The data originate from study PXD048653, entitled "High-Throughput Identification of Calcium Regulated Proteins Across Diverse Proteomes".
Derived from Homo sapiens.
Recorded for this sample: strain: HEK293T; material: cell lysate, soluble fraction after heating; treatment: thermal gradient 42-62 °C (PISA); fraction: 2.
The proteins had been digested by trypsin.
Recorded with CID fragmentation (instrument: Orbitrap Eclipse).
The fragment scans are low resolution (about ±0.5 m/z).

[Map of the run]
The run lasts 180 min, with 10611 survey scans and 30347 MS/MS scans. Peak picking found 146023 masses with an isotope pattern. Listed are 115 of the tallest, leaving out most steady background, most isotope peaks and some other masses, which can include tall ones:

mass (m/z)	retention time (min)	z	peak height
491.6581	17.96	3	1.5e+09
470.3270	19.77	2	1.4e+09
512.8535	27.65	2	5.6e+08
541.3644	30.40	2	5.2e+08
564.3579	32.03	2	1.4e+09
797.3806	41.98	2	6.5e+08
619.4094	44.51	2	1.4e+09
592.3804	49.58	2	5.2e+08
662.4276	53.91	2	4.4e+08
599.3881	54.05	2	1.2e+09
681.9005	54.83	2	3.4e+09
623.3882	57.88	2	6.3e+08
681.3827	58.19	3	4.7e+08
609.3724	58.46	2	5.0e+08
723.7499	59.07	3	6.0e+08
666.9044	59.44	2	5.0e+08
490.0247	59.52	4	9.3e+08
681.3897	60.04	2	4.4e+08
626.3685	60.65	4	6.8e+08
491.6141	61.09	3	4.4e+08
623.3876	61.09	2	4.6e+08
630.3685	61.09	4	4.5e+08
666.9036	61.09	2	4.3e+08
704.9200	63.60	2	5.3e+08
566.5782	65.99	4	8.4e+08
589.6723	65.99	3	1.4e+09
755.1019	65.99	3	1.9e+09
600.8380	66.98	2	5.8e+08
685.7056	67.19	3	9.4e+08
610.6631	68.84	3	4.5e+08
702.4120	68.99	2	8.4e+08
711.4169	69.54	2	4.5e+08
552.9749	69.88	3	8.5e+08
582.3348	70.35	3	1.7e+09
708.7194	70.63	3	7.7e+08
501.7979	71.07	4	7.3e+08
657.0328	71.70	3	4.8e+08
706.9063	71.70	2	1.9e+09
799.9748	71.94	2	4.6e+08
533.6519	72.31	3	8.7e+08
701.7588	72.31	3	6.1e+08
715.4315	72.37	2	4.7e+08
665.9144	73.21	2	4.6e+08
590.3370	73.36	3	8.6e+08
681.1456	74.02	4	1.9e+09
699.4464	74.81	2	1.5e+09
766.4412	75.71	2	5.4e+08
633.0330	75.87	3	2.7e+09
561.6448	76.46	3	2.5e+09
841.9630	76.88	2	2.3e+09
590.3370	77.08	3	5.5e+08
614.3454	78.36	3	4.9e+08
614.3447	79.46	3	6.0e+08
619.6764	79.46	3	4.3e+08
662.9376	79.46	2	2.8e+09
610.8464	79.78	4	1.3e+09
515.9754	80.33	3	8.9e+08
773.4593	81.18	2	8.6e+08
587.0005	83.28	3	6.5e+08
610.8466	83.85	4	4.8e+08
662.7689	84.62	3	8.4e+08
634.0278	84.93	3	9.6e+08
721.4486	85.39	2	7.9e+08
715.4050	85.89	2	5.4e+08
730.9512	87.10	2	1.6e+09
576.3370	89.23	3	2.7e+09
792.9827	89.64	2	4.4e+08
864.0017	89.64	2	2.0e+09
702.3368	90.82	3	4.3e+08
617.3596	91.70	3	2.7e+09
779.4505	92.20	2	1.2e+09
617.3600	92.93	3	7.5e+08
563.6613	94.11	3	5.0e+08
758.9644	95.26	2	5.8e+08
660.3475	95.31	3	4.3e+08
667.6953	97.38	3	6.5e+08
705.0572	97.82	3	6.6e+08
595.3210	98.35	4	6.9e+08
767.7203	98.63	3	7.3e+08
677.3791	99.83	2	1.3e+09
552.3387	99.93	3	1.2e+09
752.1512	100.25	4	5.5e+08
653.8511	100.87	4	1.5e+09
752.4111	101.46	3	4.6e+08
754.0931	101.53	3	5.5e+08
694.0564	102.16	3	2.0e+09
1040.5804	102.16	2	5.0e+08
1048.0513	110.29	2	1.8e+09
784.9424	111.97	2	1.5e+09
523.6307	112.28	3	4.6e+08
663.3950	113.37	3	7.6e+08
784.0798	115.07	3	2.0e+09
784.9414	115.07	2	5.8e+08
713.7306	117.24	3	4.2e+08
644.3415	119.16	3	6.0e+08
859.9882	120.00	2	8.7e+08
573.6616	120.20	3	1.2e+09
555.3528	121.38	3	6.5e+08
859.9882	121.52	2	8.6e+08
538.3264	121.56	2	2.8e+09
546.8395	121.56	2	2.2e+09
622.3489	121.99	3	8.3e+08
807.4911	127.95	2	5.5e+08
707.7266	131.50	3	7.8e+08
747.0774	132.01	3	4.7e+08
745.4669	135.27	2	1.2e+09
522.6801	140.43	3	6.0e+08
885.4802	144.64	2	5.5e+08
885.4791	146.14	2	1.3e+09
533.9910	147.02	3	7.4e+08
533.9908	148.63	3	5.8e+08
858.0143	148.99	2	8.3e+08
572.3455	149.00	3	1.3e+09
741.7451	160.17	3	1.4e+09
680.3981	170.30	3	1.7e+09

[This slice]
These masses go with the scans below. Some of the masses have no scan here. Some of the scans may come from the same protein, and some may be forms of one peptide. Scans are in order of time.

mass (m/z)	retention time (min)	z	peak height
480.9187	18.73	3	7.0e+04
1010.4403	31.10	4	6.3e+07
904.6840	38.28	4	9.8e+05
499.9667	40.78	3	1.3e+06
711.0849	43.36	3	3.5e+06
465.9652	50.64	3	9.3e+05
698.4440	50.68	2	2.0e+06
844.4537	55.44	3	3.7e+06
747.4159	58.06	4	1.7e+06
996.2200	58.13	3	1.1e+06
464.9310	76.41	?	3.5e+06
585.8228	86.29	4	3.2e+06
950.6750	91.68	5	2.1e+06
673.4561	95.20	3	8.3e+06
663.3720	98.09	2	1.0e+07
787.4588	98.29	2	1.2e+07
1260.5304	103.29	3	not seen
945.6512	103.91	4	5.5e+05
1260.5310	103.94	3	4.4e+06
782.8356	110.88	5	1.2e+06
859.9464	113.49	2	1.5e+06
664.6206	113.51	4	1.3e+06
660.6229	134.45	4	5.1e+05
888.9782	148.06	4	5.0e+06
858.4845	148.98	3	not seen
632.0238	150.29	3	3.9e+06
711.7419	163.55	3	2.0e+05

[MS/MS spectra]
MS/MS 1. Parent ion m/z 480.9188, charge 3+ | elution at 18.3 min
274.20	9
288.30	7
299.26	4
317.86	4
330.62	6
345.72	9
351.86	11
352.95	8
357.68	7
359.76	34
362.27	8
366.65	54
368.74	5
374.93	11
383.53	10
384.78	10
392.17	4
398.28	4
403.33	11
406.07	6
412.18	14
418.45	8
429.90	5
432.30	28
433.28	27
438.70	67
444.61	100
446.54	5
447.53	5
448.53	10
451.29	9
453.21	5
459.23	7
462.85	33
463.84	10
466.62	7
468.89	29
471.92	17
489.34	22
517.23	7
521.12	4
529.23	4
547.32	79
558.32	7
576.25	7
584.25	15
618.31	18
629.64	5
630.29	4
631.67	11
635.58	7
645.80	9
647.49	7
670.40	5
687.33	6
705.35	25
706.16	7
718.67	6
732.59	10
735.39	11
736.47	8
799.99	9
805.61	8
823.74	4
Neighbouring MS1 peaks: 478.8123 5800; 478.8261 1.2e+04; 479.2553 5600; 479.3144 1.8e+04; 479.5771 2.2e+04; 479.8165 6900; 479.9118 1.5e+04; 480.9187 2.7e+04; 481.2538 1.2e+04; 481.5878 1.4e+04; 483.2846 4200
Suggested sequence: (tmtpro)-LASC(cam)SADGTVR
Probability: 99%
Other contenders: -
Interpreted peaks: y2 (274.20), b5-H2O²⁺ (403.33), b5²⁺ (412.18), b1 (418.45), y4 (432.30), b6-H2O²⁺ (438.70), b2 (489.34), y5 (547.32), b3-H2O (558.32), b9²⁺ (584.25), y6 (618.31), y7 (705.35), y7 M+1 (706.16)

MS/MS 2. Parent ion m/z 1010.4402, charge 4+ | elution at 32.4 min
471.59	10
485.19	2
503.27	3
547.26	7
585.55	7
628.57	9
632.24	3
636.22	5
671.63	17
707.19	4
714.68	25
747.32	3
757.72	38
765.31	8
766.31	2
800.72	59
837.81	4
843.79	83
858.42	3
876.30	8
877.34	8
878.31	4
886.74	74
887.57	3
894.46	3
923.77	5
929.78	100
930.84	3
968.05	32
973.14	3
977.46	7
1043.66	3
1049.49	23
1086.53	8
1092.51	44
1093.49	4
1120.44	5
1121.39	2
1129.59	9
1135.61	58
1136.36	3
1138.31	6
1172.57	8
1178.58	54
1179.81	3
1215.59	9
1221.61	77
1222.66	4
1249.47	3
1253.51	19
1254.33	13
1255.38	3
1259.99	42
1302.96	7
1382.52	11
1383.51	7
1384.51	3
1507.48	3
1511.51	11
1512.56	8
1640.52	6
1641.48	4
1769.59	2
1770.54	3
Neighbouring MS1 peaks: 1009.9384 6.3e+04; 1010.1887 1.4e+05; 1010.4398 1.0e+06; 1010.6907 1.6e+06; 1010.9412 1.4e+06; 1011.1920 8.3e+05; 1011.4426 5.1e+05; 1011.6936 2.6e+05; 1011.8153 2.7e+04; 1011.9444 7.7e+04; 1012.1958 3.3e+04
Suggested sequence: unknown

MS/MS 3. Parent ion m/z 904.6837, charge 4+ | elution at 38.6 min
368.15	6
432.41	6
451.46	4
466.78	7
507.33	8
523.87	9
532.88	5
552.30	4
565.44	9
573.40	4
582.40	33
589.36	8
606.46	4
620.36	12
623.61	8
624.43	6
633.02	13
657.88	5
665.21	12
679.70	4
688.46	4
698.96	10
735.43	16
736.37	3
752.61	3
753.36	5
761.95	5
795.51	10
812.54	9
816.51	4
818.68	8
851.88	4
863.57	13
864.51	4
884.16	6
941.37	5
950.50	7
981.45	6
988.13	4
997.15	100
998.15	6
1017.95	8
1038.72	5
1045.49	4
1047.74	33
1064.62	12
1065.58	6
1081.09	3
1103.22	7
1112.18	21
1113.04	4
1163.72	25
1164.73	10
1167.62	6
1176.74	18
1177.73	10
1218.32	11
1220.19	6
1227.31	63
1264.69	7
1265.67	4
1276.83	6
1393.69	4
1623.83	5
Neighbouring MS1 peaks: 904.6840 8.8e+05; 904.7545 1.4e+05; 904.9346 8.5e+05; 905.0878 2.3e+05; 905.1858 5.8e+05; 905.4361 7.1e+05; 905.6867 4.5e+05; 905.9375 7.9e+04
Suggested sequence: (tmtpro)-SDLDQSNVTEETPEGEEHHPVADTENK(tmtpro)
Probability: 99%
Other contenders: -
Interpreted peaks: y1 (451.46), b2 (507.33), y2 (565.44), b8²⁺ (582.40), y8²⁺ (589.36), b3 (620.36), y14³⁺ or b9²⁺ (633.02), y9²⁺ (657.88), y15³⁺ (665.21), y16³⁺ (698.96), b4 (735.43), b4 M+1 (736.37), y4 (795.51), b12²⁺ or y19-H2O³⁺ (812.54), y19³⁺ (818.68), b5 (863.57), b5 M+1 (864.51), b6 (950.50), y6 (981.45), y15-H2O²⁺ (988.13), y15²⁺ (997.15), y16-H2O²⁺ (1038.72), y16²⁺ (1047.74), b7 (1064.62), b7 M+1 (1065.58), y17-H2O²⁺ (1103.22), y17²⁺ (1112.18), b8 (1163.72), b8 M+1 (1164.73), y18-H2O²⁺ (1167.62), y18²⁺ (1176.74), y8 (1177.73), y19-H2O²⁺ (1218.32), b19²⁺ (1220.19), y19²⁺ (1227.31), b9 (1264.69), b9 M+1 (1265.67), y20²⁺ (1276.83), b10 (1393.69), b12 (1623.83)

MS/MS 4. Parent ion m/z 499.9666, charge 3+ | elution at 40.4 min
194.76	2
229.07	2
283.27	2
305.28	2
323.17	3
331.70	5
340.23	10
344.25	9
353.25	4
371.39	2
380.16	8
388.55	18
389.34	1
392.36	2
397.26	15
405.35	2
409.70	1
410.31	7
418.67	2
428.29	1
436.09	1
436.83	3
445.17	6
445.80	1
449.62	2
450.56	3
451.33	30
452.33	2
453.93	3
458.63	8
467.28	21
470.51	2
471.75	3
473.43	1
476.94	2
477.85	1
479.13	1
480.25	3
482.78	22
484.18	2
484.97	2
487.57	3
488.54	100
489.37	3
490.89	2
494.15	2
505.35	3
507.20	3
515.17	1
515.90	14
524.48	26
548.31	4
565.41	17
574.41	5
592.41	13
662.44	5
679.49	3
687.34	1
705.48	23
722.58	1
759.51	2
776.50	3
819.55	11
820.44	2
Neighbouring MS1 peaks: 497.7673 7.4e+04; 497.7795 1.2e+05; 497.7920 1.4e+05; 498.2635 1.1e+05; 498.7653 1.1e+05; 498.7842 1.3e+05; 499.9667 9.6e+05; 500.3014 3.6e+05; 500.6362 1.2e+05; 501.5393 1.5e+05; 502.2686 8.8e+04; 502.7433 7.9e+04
Suggested sequence: (tmtpro)-SLSLNNNK(tmtpro)
Probability: 99%
Other contenders: -
Interpreted peaks: y2²⁺ (283.27), y3²⁺ (340.23), b4-H2O²⁺ (344.25), b4²⁺ (353.25), y4²⁺ (397.26), b5²⁺ (410.31), y1 (451.33), y1 M+1 (452.33), y5²⁺ (453.93), b6²⁺ (467.28), y6-H2O²⁺ (488.54), b2 (505.35), b7²⁺ (524.48), y2 (565.41), b3-H2O (574.41), b3 (592.41), y3-NH3 (662.44), y3 (679.49), b4 (705.48), y4-NH3 (776.50), b5 (819.55), b5 M+1 (820.44)

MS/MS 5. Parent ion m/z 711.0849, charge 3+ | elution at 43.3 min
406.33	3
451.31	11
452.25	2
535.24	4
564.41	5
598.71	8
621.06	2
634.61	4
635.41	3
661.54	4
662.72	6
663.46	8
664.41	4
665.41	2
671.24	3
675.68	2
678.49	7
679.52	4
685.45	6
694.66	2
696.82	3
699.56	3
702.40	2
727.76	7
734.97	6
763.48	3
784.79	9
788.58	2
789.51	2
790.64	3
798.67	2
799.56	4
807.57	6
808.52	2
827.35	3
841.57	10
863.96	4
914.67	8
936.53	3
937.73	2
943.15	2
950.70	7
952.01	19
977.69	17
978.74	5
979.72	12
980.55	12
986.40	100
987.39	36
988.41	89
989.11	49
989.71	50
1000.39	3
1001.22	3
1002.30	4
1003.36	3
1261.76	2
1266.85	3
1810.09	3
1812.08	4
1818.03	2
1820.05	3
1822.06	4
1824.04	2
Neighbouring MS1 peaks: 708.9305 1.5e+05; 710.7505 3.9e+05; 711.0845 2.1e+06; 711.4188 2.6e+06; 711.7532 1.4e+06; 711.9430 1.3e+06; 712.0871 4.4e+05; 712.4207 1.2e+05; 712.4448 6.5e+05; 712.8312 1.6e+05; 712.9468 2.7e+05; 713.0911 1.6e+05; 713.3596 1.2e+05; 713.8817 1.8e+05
Suggested sequence: (tmtpro)-TEEVK(tmtpro)EENLK(tmtpro)
Probability: 90%
Other contenders: -
Interpreted peaks: b1 (406.33), y1 (451.31), y1 M+1 (452.25), b2 (535.24), y2 (564.41), b5²⁺ (598.71), y3 (678.49), b4 (763.48), b8²⁺ (784.79), y4 (807.57), y4 M+1 (808.52), y5 (936.53)

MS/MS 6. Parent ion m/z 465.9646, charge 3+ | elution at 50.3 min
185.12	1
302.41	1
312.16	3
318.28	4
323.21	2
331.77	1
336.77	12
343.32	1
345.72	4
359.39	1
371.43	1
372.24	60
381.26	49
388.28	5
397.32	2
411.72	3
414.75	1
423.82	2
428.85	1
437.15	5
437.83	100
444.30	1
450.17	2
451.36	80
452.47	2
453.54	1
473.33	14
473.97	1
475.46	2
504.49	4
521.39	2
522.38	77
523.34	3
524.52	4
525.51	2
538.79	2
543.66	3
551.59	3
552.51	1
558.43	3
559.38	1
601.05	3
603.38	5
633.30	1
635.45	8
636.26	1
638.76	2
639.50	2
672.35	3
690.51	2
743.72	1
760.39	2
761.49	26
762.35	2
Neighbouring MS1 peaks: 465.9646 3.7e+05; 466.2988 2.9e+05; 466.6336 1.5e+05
Suggested sequence: (tmtpro)-AGAVSALAK(tmtpro)
Probability: 99%
Other contenders: -
Interpreted peaks: y3²⁺ (318.28), b5-H2O²⁺ (336.77), b6-H2O²⁺ (372.24), b6²⁺ (381.26), y5²⁺ (397.32), b7²⁺ (437.83), y1 (451.36), y1 M+1 (452.47), b8²⁺ or y7-H2O²⁺ (473.33), y2 (522.38), y2 M+1 (523.34), b4 (603.38), y3 (635.45), y3 M+1 (636.26), b5 (690.51), b6 (761.49), b6 M+1 (762.35)

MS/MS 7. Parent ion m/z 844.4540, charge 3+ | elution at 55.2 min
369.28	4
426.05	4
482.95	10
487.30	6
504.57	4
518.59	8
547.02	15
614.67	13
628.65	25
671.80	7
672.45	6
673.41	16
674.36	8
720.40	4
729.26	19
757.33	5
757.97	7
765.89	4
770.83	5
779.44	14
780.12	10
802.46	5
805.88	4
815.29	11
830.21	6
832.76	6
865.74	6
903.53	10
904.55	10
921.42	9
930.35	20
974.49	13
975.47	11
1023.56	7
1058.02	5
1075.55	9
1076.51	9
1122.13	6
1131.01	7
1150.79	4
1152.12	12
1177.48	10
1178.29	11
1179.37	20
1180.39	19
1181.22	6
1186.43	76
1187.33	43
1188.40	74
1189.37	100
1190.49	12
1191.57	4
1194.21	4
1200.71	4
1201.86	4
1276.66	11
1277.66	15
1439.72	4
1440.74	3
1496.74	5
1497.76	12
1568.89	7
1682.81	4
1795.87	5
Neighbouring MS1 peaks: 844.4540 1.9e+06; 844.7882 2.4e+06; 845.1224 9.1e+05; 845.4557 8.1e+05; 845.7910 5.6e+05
Suggested sequence: (tmtpro)-K(tmtpro)LNAGYSNTATEWSQPR
Probability: 99%
Other contenders: -
Interpreted peaks: b1²⁺ (369.28), b2²⁺ (426.05), b3²⁺ (482.95), y4 (487.30), b4²⁺ (518.59), b5²⁺ (547.02), b6²⁺ (628.65), y5 (673.41), y5 M+1 (674.36), b8²⁺ (729.26), b9²⁺ (779.44), y6 (802.46), b10²⁺ (815.29), b11²⁺ (865.74), y7 (903.53), b12²⁺ (930.35), y8 (974.49), y9 (1075.55), b16²⁺ (1179.37), y11 (1276.66), y12 (1439.72), y12 M+1 (1440.74), y13 (1496.74)

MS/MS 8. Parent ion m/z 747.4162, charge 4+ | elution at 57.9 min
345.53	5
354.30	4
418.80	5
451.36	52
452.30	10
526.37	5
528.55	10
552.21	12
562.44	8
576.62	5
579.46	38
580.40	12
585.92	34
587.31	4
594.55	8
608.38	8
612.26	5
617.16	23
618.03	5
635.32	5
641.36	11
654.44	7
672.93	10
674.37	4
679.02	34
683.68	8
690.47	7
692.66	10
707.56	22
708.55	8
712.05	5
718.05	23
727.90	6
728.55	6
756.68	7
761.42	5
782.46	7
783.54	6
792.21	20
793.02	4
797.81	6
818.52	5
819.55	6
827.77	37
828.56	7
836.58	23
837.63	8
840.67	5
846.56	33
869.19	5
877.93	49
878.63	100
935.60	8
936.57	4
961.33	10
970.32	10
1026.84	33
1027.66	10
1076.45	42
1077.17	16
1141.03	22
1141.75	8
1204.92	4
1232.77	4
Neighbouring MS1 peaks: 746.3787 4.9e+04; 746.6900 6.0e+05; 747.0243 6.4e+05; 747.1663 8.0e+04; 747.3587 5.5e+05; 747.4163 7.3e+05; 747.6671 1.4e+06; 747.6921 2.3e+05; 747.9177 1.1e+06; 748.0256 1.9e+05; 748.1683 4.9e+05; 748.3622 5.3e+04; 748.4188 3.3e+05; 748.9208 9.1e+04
Suggested sequence: (tmtpro)-NSVERPAEPVAGAATPSLVEQQK(tmtpro)
Probability: 99%
Other contenders: -
Interpreted peaks: y3²⁺ (354.30), y4²⁺ (418.80), y1 (451.36), y1 M+1 (452.30), y2-NH3 (562.44), y2 (579.46), y2 M+1 (580.40), b8²⁺ (594.55), y8²⁺ (617.16), y3-NH3 (690.47), b10²⁺ (692.66), y3 (707.56), y3 M+1 (708.55), b11²⁺ (727.90), b12²⁺ (756.68), b13²⁺ (792.21), y4-NH3 (819.55), b14²⁺ (827.77), y4 (836.58), y4 M+1 (837.63), b15²⁺ (877.93), y5 (935.60), y5 M+1 (936.57), b17-H2O²⁺ (961.33), b17²⁺ (970.32), b18²⁺ (1026.84), b19²⁺ (1076.45), b20²⁺ (1141.03), b21²⁺ (1204.92), y8 (1232.77)

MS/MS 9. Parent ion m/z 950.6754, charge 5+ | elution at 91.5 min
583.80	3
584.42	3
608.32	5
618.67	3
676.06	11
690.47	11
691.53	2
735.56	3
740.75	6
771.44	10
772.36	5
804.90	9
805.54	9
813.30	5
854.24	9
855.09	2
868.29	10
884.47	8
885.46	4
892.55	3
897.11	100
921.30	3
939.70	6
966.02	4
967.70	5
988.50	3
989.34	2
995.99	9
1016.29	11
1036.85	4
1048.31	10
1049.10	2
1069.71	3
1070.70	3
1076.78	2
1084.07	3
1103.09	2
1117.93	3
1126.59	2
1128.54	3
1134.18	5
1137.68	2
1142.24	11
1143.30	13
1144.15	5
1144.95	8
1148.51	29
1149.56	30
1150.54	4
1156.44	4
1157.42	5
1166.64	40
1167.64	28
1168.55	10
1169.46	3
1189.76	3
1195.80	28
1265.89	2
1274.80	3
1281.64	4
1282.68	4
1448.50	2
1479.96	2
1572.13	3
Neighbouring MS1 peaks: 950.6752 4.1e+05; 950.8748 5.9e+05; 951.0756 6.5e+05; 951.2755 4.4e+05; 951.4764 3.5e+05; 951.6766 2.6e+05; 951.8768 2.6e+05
Suggested sequence: (tmtpro)-AAQDIK(tmtpro)DEEPGDLGRPK(tmtpro)PEC(cam)EGYDPNALYC(cam)IC(cam)R
Probability: 99%
Other contenders: -
Interpreted peaks: y4 (608.32), b7²⁺ (676.06), b4 (690.47), b4 M+1 (691.53), y5 (771.44), y5 M+1 (772.36), b9²⁺ (804.90), y6 (884.47), y6 M+1 (885.46), b12²⁺ (939.70), b13²⁺ (995.99), y24³⁺ (1048.31), y8 (1069.71), b16-H2O²⁺ (1142.24), y9-NH3 (1149.56), y9-NH3 M+1 (1150.54), y9 (1166.64), y9 M+1 (1167.64), y10 (1281.64), b8 (1479.96)

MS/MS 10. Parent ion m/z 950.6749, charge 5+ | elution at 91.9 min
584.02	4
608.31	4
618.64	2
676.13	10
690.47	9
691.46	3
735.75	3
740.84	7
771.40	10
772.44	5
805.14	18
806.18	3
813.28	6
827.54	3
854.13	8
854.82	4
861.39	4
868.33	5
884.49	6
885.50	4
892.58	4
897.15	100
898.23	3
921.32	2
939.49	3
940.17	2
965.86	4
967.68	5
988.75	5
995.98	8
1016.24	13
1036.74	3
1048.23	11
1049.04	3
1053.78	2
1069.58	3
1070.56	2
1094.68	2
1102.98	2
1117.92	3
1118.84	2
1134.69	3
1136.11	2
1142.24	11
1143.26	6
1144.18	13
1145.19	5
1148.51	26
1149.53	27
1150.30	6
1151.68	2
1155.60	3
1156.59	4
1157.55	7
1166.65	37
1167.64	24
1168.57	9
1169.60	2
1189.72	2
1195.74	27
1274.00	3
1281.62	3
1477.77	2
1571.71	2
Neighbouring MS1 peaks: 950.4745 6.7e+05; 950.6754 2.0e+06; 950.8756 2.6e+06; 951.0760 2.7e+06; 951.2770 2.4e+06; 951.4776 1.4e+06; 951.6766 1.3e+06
The same precursor as scan 9 and at about the same time. Recurring here: that scan's b13²⁺, y4, y5, y6, y8, y9, y10 and y24³⁺.
Suggested sequence: (tmtpro)-AAQDIK(tmtpro)DEEPGDLGRPK(tmtpro)PEC(cam)EGYDPNALYC(cam)IC(cam)R
Probability: 90%
Other contenders: -
Interpreted peaks: y4 (608.31), b7²⁺ (676.13), b4 (690.47), b4 M+1 (691.46), y5 (771.40), y5 M+1 (772.44), b9²⁺ (805.14), y6 (884.49), y6 M+1 (885.50), b13²⁺ (995.98), y24³⁺ (1048.23), y8 (1069.58), y8 M+1 (1070.56), b16-H2O²⁺ (1142.24), y9-H2O (1148.51), y9-NH3 (1149.53), y9 (1166.65), y9 M+1 (1167.64), b24³⁺ (1195.74), y10 (1281.62)

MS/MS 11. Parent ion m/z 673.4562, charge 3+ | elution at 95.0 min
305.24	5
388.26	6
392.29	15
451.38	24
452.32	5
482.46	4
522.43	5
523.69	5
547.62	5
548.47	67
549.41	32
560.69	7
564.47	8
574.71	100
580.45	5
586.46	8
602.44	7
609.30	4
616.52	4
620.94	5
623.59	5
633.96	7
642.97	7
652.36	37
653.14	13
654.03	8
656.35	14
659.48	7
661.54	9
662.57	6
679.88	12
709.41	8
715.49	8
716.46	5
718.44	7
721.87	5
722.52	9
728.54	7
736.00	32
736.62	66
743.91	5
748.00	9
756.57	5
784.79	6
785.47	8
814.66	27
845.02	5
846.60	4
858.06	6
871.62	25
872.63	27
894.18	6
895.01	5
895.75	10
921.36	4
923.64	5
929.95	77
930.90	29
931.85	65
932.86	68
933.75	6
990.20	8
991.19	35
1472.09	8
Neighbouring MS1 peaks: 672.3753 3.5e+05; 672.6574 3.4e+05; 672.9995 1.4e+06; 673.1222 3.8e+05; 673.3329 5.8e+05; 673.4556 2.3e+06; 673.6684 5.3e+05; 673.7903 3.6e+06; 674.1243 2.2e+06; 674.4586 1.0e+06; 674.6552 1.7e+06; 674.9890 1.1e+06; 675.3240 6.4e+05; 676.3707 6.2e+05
Suggested sequence: (tmtpro)-SPIIK(tmtpro)PLIPK(tmtpro)
Probability: 99%
Other contenders: -
Interpreted peaks: b1 (392.29), y1 (451.38), y1 M+1 (452.32), y2 (548.47), y2 M+1 (549.41), b5²⁺ (574.71), b3 (602.44), y6²⁺ (652.36), y3 (661.54), b7²⁺ (679.88), y7²⁺ (709.41), b4 (715.49), b8²⁺ (736.00), b9²⁺ (784.79), y5 (871.62)

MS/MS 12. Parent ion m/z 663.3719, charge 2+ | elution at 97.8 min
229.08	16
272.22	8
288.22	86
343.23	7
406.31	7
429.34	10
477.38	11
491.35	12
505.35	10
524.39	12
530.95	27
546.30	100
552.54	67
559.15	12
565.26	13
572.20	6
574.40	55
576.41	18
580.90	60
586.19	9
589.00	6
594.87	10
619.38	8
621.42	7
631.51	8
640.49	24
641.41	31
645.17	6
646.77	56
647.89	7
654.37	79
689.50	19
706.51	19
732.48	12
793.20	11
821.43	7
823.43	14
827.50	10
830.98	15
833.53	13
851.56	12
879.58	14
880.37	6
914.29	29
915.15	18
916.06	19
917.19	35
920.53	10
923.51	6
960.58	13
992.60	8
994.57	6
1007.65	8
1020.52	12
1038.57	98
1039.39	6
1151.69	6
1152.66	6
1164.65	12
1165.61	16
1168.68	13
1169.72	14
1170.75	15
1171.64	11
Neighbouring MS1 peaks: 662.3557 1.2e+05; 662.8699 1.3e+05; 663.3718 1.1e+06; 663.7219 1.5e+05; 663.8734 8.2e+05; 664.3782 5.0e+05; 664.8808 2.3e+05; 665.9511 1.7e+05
Suggested sequence: no peptide assigned

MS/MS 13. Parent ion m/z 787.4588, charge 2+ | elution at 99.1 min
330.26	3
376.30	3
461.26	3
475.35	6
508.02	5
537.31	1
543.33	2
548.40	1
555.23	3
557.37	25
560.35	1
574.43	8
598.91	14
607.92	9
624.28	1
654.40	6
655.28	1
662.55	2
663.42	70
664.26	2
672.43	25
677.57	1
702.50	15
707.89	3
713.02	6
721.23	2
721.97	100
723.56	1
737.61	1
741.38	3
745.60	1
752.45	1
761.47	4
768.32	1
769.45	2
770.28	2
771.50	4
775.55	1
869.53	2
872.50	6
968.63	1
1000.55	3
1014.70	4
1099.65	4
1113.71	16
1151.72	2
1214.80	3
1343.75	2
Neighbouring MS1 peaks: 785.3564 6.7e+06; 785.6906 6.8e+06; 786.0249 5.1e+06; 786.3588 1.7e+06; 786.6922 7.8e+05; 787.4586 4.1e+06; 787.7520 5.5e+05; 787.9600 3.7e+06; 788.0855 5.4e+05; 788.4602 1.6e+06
Suggested sequence: (tmtpro)-AVVQSPQVTEVL
Probability: 99%
Other contenders: -
Interpreted peaks: b1 (376.30), y4 (461.26), b2 (475.35), b3-NH3 (557.37), y5 (560.35), b3 (574.43), b4 (702.50), a5 (761.47), b5-H2O (771.50), y8 (872.50), y9 (1000.55), b7 (1014.70), y10 (1099.65), b8 (1113.71), b9 (1214.80), b10 (1343.75)

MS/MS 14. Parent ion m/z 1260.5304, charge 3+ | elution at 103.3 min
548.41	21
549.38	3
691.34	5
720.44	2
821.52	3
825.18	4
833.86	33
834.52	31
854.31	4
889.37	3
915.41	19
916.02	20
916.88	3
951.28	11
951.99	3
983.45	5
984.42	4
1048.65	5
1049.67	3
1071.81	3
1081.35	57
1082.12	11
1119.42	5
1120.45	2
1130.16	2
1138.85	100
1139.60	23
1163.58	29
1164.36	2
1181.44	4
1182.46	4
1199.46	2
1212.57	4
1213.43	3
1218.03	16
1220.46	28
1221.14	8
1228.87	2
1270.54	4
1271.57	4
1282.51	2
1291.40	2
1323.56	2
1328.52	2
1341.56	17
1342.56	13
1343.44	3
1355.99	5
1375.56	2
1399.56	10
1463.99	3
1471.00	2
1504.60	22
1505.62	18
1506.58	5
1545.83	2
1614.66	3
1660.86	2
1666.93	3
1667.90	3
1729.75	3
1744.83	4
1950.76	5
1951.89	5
Suggested sequence: (ac)-SYPADDYESEAAYDPYAYPSDYDMHTGDPK(tmtpro)
Probability: 99%
Other contenders: -
Interpreted peaks: y2 (548.41), y2 M+1 (549.38), b6 (691.34), y4 (720.44), y5 (821.52), y12²⁺ (833.86), b7 (854.31), y13²⁺ (915.41), y14²⁺ (951.28), b8 (983.45), b8 M+1 (984.42), y16²⁺ (1081.35), y17²⁺ (1138.85), y28³⁺ (1163.58), b10-H2O (1181.44), b10-H2O M+1 (1182.46), b10 (1199.46), y18²⁺ (1220.46), b11 (1270.54), b11 M+1 (1271.57), y20²⁺ (1291.40), b12-H2O (1323.56), b12 (1341.56), b12 M+1 (1342.56), y22²⁺ (1399.56), b13 (1504.60), b13 M+1 (1505.62), y12 (1666.93), y12 M+1 (1667.90), b17 (1950.76), b17 M+1 (1951.89)

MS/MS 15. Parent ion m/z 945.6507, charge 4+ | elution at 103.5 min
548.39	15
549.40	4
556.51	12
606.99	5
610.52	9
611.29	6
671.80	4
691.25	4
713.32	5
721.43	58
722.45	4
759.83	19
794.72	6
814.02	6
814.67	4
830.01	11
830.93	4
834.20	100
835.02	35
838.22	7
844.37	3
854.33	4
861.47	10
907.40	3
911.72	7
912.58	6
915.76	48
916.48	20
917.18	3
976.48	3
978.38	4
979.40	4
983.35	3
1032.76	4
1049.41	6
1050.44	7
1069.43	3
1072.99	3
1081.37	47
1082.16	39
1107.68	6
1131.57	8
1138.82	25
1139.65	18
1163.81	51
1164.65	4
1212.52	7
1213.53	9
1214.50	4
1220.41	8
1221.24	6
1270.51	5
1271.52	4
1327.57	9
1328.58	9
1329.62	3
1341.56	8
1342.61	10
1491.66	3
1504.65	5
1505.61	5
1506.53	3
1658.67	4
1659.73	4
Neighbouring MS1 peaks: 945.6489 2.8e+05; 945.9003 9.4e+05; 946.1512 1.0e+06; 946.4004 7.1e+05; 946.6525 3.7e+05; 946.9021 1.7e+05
Same neutral mass as scan 14, in a different charge state and at about the same time. Recurring here: that scan's b12, b13, y2, y12²⁺, y13²⁺, y16²⁺, y17²⁺ and y18²⁺.
Suggested sequence: (ac)-SYPADDYESEAAYDPYAYPSDYDMHTGDPK(tmtpro)
Probability: 90%
Other contenders: -
Interpreted peaks: y2 (548.39), y2 M+1 (549.40), b6 (691.25), y16³⁺ (721.43), y17³⁺ (759.83), y12²⁺ (834.20), b7 (854.33), y20³⁺ (861.47), y13²⁺ (915.76), b8 (983.35), y15²⁺ (1032.76), y16²⁺ (1081.37), y17²⁺ (1138.82), y18²⁺ (1220.41), b11 (1270.51), b11 M+1 (1271.52), b12 (1341.56), b13 (1504.65), b13 M+1 (1505.61)

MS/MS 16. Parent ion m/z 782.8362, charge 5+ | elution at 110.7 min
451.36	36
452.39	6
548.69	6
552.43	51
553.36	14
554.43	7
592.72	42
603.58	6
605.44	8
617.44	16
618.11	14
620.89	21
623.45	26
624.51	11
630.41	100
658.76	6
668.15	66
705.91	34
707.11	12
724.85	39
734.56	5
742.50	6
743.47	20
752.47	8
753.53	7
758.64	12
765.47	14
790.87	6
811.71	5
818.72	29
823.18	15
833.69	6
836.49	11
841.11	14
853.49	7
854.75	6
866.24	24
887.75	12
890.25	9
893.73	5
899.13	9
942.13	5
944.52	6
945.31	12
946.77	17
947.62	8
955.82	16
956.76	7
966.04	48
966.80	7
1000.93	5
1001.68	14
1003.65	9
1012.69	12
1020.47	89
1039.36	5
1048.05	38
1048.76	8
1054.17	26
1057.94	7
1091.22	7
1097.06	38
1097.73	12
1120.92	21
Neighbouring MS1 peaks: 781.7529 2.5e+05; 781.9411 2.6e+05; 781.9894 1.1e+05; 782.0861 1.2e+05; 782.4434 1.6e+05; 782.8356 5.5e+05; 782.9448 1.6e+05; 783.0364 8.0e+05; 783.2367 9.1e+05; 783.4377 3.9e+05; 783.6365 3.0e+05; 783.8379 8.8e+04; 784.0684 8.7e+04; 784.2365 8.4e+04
Suggested sequence: (tmtpro)-K(tmtpro)FVIHPESNNLIIIETDHNAYTEATK(tmtpro)
Probability: 99%
Other contenders: -
Interpreted peaks: y1 (451.36), y1 M+1 (452.39), y2 (552.43), y2 M+1 (553.36), y3-H2O (605.44), b5²⁺ (617.44), y3 (623.45), y3 M+1 (624.51), b13³⁺ (705.91), y4-H2O (734.56), b14³⁺ (743.47), y4 (752.47), y5-NH3 (836.49), y5 (853.49), y13²⁺ (899.13), y14²⁺ or a3 (955.82), b13²⁺ (1057.94), b23³⁺ or b4 (1097.06)

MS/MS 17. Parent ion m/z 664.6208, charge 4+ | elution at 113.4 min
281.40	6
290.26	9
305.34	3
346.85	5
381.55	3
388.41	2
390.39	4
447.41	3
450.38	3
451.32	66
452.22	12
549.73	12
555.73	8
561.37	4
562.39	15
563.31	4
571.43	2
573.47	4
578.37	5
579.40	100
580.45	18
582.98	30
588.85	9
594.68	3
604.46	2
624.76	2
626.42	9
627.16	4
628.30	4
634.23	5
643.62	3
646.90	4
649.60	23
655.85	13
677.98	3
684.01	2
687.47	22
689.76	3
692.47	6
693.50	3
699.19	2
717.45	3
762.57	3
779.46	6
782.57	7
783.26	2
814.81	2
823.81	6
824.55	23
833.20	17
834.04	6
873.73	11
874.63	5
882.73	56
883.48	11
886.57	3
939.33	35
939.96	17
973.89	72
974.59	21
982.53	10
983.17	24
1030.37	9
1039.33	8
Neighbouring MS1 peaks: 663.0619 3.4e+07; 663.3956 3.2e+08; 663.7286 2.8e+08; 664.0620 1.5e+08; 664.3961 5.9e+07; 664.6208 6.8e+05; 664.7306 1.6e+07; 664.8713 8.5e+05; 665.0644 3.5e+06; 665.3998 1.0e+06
Suggested sequence: (tmtpro)-AEVIM(ox)NYHVGETVLSLQK(tmtpro)
Probability: 99%
Other contenders: -
Interpreted peaks: y2²⁺ (290.26), y1 (451.32), y1 M+1 (452.22), y2-H2O (561.37), y2-NH3 (562.39), y2-NH3 M+1 (563.31), y2 (579.40), y2 M+1 (580.45), b3 (604.46), y3 (692.47), y3 M+1 (693.50), b4 (717.45), y4 (779.46), b11²⁺ (782.57), b12²⁺ (833.20), b13-H2O²⁺ (873.73), b13²⁺ (882.73), b14²⁺ (939.33), b15-H2O²⁺ or b15-NH3²⁺ (973.89), y6-NH3 (974.59), b15²⁺ (982.53), b16²⁺ (1039.33)

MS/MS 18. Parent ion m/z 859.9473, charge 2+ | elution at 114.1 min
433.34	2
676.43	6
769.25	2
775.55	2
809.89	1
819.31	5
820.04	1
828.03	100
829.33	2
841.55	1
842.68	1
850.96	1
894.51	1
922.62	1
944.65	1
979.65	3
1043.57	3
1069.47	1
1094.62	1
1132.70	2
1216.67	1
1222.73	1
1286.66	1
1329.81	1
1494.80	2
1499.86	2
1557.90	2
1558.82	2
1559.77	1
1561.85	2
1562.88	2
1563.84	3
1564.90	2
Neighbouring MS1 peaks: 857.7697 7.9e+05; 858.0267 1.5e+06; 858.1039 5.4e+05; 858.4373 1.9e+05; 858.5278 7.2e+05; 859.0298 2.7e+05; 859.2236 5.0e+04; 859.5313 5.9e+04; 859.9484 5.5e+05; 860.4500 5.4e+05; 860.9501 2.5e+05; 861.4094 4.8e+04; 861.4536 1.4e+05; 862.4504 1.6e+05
Suggested sequence: (tmtpro)-QQDVFM(ox)FLTNR
Probability: 90%
Other contenders: -
Interpreted peaks: b1 (433.34), b3 (676.43), b4 (775.55), y8 (1043.57), b7 (1216.67)

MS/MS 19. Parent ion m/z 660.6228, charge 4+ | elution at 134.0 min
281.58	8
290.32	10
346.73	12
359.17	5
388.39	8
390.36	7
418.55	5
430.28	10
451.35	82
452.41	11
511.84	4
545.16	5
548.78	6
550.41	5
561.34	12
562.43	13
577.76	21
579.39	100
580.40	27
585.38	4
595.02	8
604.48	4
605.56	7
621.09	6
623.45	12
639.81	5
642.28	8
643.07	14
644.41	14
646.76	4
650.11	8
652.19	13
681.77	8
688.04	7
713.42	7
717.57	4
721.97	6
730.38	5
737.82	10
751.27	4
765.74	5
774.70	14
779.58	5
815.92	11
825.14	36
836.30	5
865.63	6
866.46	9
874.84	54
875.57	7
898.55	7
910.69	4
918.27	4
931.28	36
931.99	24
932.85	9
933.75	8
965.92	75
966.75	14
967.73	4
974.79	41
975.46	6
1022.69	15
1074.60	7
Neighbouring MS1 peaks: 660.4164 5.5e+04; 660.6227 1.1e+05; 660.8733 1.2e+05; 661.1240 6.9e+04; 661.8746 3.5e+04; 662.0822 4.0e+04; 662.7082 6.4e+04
Relative to scan 17, this peptide measures about 15.99 Da lighter. The peaks in common include that scan's b3, b4, y1, y2, y2²⁺ and y4. Shifted by that mass, divided by the ion's charge: that scan's b11²⁺ to 774.70, b12²⁺ to 825.14, b13²⁺ to 874.84, b14²⁺ to 931.28, b15²⁺ to 974.79.
Suggested sequence: (tmtpro)-AEVIMNYHVGETVLSLQK(tmtpro)
Probability: 99%
Other contenders: -
Interpreted peaks: y2²⁺ (290.32), y3²⁺ (346.73), y1 (451.35), y1 M+1 (452.41), y2-H2O (561.34), y2-NH3 (562.43), y2 (579.39), y2 M+1 (580.40), b3 (604.48), y9²⁺ (639.81), b4 (717.57), b11²⁺ (774.70), y4 (779.58), b12-H2O²⁺ (815.92), b12²⁺ (825.14), b13²⁺ (874.84), y5-NH3 (875.57), b14²⁺ (931.28), b15-H2O²⁺ or b15-NH3²⁺ (965.92), b15²⁺ (974.79), y7-H2O (1074.60)

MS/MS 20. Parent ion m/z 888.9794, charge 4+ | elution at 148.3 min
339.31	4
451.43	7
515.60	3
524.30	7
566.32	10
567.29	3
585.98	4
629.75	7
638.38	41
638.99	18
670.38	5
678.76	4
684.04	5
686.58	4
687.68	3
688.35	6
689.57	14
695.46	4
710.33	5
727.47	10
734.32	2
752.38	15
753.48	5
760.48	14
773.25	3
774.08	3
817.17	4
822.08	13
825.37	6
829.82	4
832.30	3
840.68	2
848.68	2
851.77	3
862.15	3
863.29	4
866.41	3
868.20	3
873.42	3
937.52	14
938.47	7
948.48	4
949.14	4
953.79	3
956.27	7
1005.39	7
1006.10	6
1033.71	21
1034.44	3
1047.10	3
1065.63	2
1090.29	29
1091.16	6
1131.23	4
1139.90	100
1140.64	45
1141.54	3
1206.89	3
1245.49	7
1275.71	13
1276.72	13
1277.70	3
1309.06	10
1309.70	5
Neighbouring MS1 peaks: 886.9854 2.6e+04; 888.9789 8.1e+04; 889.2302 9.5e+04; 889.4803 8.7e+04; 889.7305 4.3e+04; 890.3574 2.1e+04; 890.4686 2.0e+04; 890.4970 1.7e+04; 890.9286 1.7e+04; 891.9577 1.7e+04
Suggested sequence: (tmtpro)-SSC(cam)SLIAFNSDRPGVLGIVPLQGQGEDK(tmtpro)
Probability: 99%
Other contenders: -
Interpreted peaks: y2 (566.32), y2 M+1 (567.29), y9²⁺ (638.38), y3 (695.46), y4 (752.38), y4 M+1 (753.48), b12²⁺ (822.08), y6 (937.52), y6 M+1 (938.47), b15²⁺ (948.48), y16²⁺ (956.27), b17²⁺ (1033.71), y7 (1065.63), b18²⁺ (1090.29), b19²⁺ (1139.90), y9 (1275.71), b22²⁺ (1309.06)

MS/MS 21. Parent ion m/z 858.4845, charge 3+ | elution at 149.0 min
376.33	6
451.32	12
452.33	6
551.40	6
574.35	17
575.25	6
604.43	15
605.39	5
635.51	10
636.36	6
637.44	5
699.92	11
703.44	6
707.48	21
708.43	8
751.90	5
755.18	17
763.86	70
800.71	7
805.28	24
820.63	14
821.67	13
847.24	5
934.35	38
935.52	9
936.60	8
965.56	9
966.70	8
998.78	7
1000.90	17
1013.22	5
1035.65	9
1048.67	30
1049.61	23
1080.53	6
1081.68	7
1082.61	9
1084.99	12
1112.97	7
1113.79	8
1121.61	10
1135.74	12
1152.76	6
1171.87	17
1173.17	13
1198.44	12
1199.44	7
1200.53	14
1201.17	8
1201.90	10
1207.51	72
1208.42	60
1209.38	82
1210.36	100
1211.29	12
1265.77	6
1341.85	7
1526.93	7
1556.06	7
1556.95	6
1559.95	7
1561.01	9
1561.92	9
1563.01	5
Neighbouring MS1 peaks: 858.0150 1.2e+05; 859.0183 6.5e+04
Suggested sequence: (tmtpro)-TVSDLIDQK(tmtpro)VYELQASR
Probability: 99%
Other contenders: -
Interpreted peaks: y5 (574.35), y5 M+1 (575.25), y6 (703.44), b4 (707.48), b4 M+1 (708.43), y10²⁺ (763.86), b9²⁺ (805.28), b5 (820.63), y13²⁺ (934.35), y8 (965.56), b12²⁺ (1000.90), b7 (1048.67), b7 M+1 (1049.61), y16²⁺ (1084.99), b14²⁺ (1121.61), b16²⁺ (1200.53)

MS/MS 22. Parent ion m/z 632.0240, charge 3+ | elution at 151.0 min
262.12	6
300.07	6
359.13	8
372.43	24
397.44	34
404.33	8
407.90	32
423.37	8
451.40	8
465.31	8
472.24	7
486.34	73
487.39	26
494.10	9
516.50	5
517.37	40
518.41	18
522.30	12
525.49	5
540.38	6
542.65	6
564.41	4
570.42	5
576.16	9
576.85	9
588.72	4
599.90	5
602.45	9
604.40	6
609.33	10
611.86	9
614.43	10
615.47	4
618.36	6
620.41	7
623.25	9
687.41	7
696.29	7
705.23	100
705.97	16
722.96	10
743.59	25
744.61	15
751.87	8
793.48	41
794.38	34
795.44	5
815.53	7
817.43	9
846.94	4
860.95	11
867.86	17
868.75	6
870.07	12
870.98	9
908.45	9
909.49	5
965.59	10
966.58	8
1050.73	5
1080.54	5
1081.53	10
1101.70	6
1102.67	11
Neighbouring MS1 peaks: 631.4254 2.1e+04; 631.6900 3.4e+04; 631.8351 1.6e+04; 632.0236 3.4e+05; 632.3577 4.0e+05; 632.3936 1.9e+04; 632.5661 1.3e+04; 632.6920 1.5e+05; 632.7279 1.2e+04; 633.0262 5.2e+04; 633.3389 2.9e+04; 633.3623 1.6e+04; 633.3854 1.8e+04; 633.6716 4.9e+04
Suggested sequence: (tmtpro)-VLILADGDPSSFLSR
Probability: 99%
Other contenders: -
Interpreted peaks: y2 (262.12), b4²⁺ (372.43), y7²⁺ (397.44), b1 (404.33), b5²⁺ (407.90), b6²⁺ (465.31), b7²⁺ (494.10), b2 (517.37), b2 M+1 (518.41), y4 (522.30), y11²⁺ (576.16), b9²⁺ (599.90), a3 (602.45), y5 (609.33), y6 (696.29), b4 (743.59), b4 M+1 (744.61), y7 (793.48), b13²⁺ (817.43), b14²⁺ (860.95), y8 (908.45), y8 M+1 (909.49), y9 (965.59), y10 (1080.54), b8 (1101.70)

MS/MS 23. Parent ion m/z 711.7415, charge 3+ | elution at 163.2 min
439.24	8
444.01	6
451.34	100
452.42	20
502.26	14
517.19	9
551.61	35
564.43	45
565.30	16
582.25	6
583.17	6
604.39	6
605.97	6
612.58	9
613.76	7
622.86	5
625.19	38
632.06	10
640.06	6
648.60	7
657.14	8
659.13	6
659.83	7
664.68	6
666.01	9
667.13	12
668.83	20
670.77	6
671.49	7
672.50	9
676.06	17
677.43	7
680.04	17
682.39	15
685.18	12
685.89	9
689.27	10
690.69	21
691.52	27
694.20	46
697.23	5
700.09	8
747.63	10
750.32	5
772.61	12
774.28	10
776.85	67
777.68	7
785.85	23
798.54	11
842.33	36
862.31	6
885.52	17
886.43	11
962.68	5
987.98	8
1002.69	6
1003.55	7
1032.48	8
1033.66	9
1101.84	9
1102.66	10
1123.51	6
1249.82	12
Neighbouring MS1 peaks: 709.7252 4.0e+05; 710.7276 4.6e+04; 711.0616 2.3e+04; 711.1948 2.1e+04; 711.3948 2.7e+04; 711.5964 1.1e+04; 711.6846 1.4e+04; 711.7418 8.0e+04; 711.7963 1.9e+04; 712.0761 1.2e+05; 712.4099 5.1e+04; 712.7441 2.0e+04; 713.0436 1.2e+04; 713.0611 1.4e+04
Suggested sequence: (tmtpro)-STAPLLDVFSSM(ox)LK(tmtpro)
Probability: 99%
Other contenders: -
Interpreted peaks: y1 (451.34), y1 M+1 (452.42), b7²⁺ (502.26), b8²⁺ (551.61), y2 (564.43), y2 M+1 (565.30), b9²⁺ (625.19), b10²⁺ (668.83), y9-H2O²⁺ (671.49), y11²⁺ or b12²⁺ (785.85), y4 (798.54), b13²⁺ (842.33), y5 (885.52), y5 M+1 (886.43), b7 (1002.69), y6 (1032.48)

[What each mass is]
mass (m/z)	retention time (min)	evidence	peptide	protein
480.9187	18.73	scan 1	(tmtpro)-LASC(cam)SADGTVR	STRN4
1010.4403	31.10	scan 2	unassigned	-
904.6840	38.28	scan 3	(tmtpro)-SDLDQSNVTEETPEGEEHHPVADTENK(tmtpro)	SERBP1
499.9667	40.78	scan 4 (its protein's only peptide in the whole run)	(tmtpro)-SLSLNNNK(tmtpro)	LRRC57 (rests on one peptide)
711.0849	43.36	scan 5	(tmtpro)-TEEVK(tmtpro)EENLK(tmtpro)	WDHD1
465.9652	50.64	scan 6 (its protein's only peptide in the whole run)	(tmtpro)-AGAVSALAK(tmtpro)	COPG1 (rests on one peptide)
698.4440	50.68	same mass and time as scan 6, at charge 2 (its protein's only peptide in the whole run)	(tmtpro)-AGAVSALAK(tmtpro)	COPG1 (rests on one peptide)
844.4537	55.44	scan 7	(tmtpro)-K(tmtpro)LNAGYSNTATEWSQPR	WDHD1
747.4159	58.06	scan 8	(tmtpro)-NSVERPAEPVAGAATPSLVEQQK(tmtpro)	DIDO1
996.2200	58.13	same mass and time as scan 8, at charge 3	(tmtpro)-NSVERPAEPVAGAATPSLVEQQK(tmtpro)	DIDO1
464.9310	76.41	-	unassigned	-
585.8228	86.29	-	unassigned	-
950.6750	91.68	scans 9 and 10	(tmtpro)-AAQDIK(tmtpro)DEEPGDLGRPK(tmtpro)PEC(cam)EGYDPNALYC(cam)IC(cam)R	DIDO1
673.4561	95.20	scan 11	(tmtpro)-SPIIK(tmtpro)PLIPK(tmtpro)	WDHD1
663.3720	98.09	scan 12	unassigned	-
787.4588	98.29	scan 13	(tmtpro)-AVVQSPQVTEVL	MAP7D1
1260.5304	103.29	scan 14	(ac)-SYPADDYESEAAYDPYAYPSDYDMHTGDPK(tmtpro)	EIF3L
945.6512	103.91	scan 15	(ac)-SYPADDYESEAAYDPYAYPSDYDMHTGDPK(tmtpro)	EIF3L
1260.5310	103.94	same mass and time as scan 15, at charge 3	(ac)-SYPADDYESEAAYDPYAYPSDYDMHTGDPK(tmtpro)	EIF3L
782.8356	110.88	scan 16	(tmtpro)-K(tmtpro)FVIHPESNNLIIIETDHNAYTEATK(tmtpro)	SF3B3
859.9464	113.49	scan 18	(tmtpro)-QQDVFM(ox)FLTNR	PLOD1
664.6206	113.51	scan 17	(tmtpro)-AEVIM(ox)NYHVGETVLSLQK(tmtpro)	SF3B3
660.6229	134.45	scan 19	(tmtpro)-AEVIMNYHVGETVLSLQK(tmtpro)	SF3B3
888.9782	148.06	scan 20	(tmtpro)-SSC(cam)SLIAFNSDRPGVLGIVPLQGQGEDK(tmtpro)	CORO7
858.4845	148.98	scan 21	(tmtpro)-TVSDLIDQK(tmtpro)VYELQASR	EIF3L
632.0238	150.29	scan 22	(tmtpro)-VLILADGDPSSFLSR	SPATA20
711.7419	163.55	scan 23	(tmtpro)-STAPLLDVFSSM(ox)LK(tmtpro)	DIDO1

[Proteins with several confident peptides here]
- Scans 5, 7 and 11: 3 peptides of WD repeat and HMG-box DNA-binding protein 1 (WDHD1, O75717). These scans cover residues 840-856, 958-967 and 989-998 of its 1129 residues.
- Scans 8, 9, 10 and 23: 3 peptides of Death-inducer obliterator 1 (DIDO1, Q9BTC0). These scans cover residues 242-274, 825-838 and 1455-1477 of its 2240 residues.
- Scans 14, 15 and 21: 2 peptides of Eukaryotic translation initiation factor 3 subunit L (EIF3L, Q9Y262). These scans cover residues 2-31 and 62-78 of its 564 residues.
- Scans 16, 17 and 19: 2 peptides of Splicing factor 3B subunit 3 (SF3B3, Q15393). These scans cover residues 787-812 and 1089-1106 of its 1217 residues.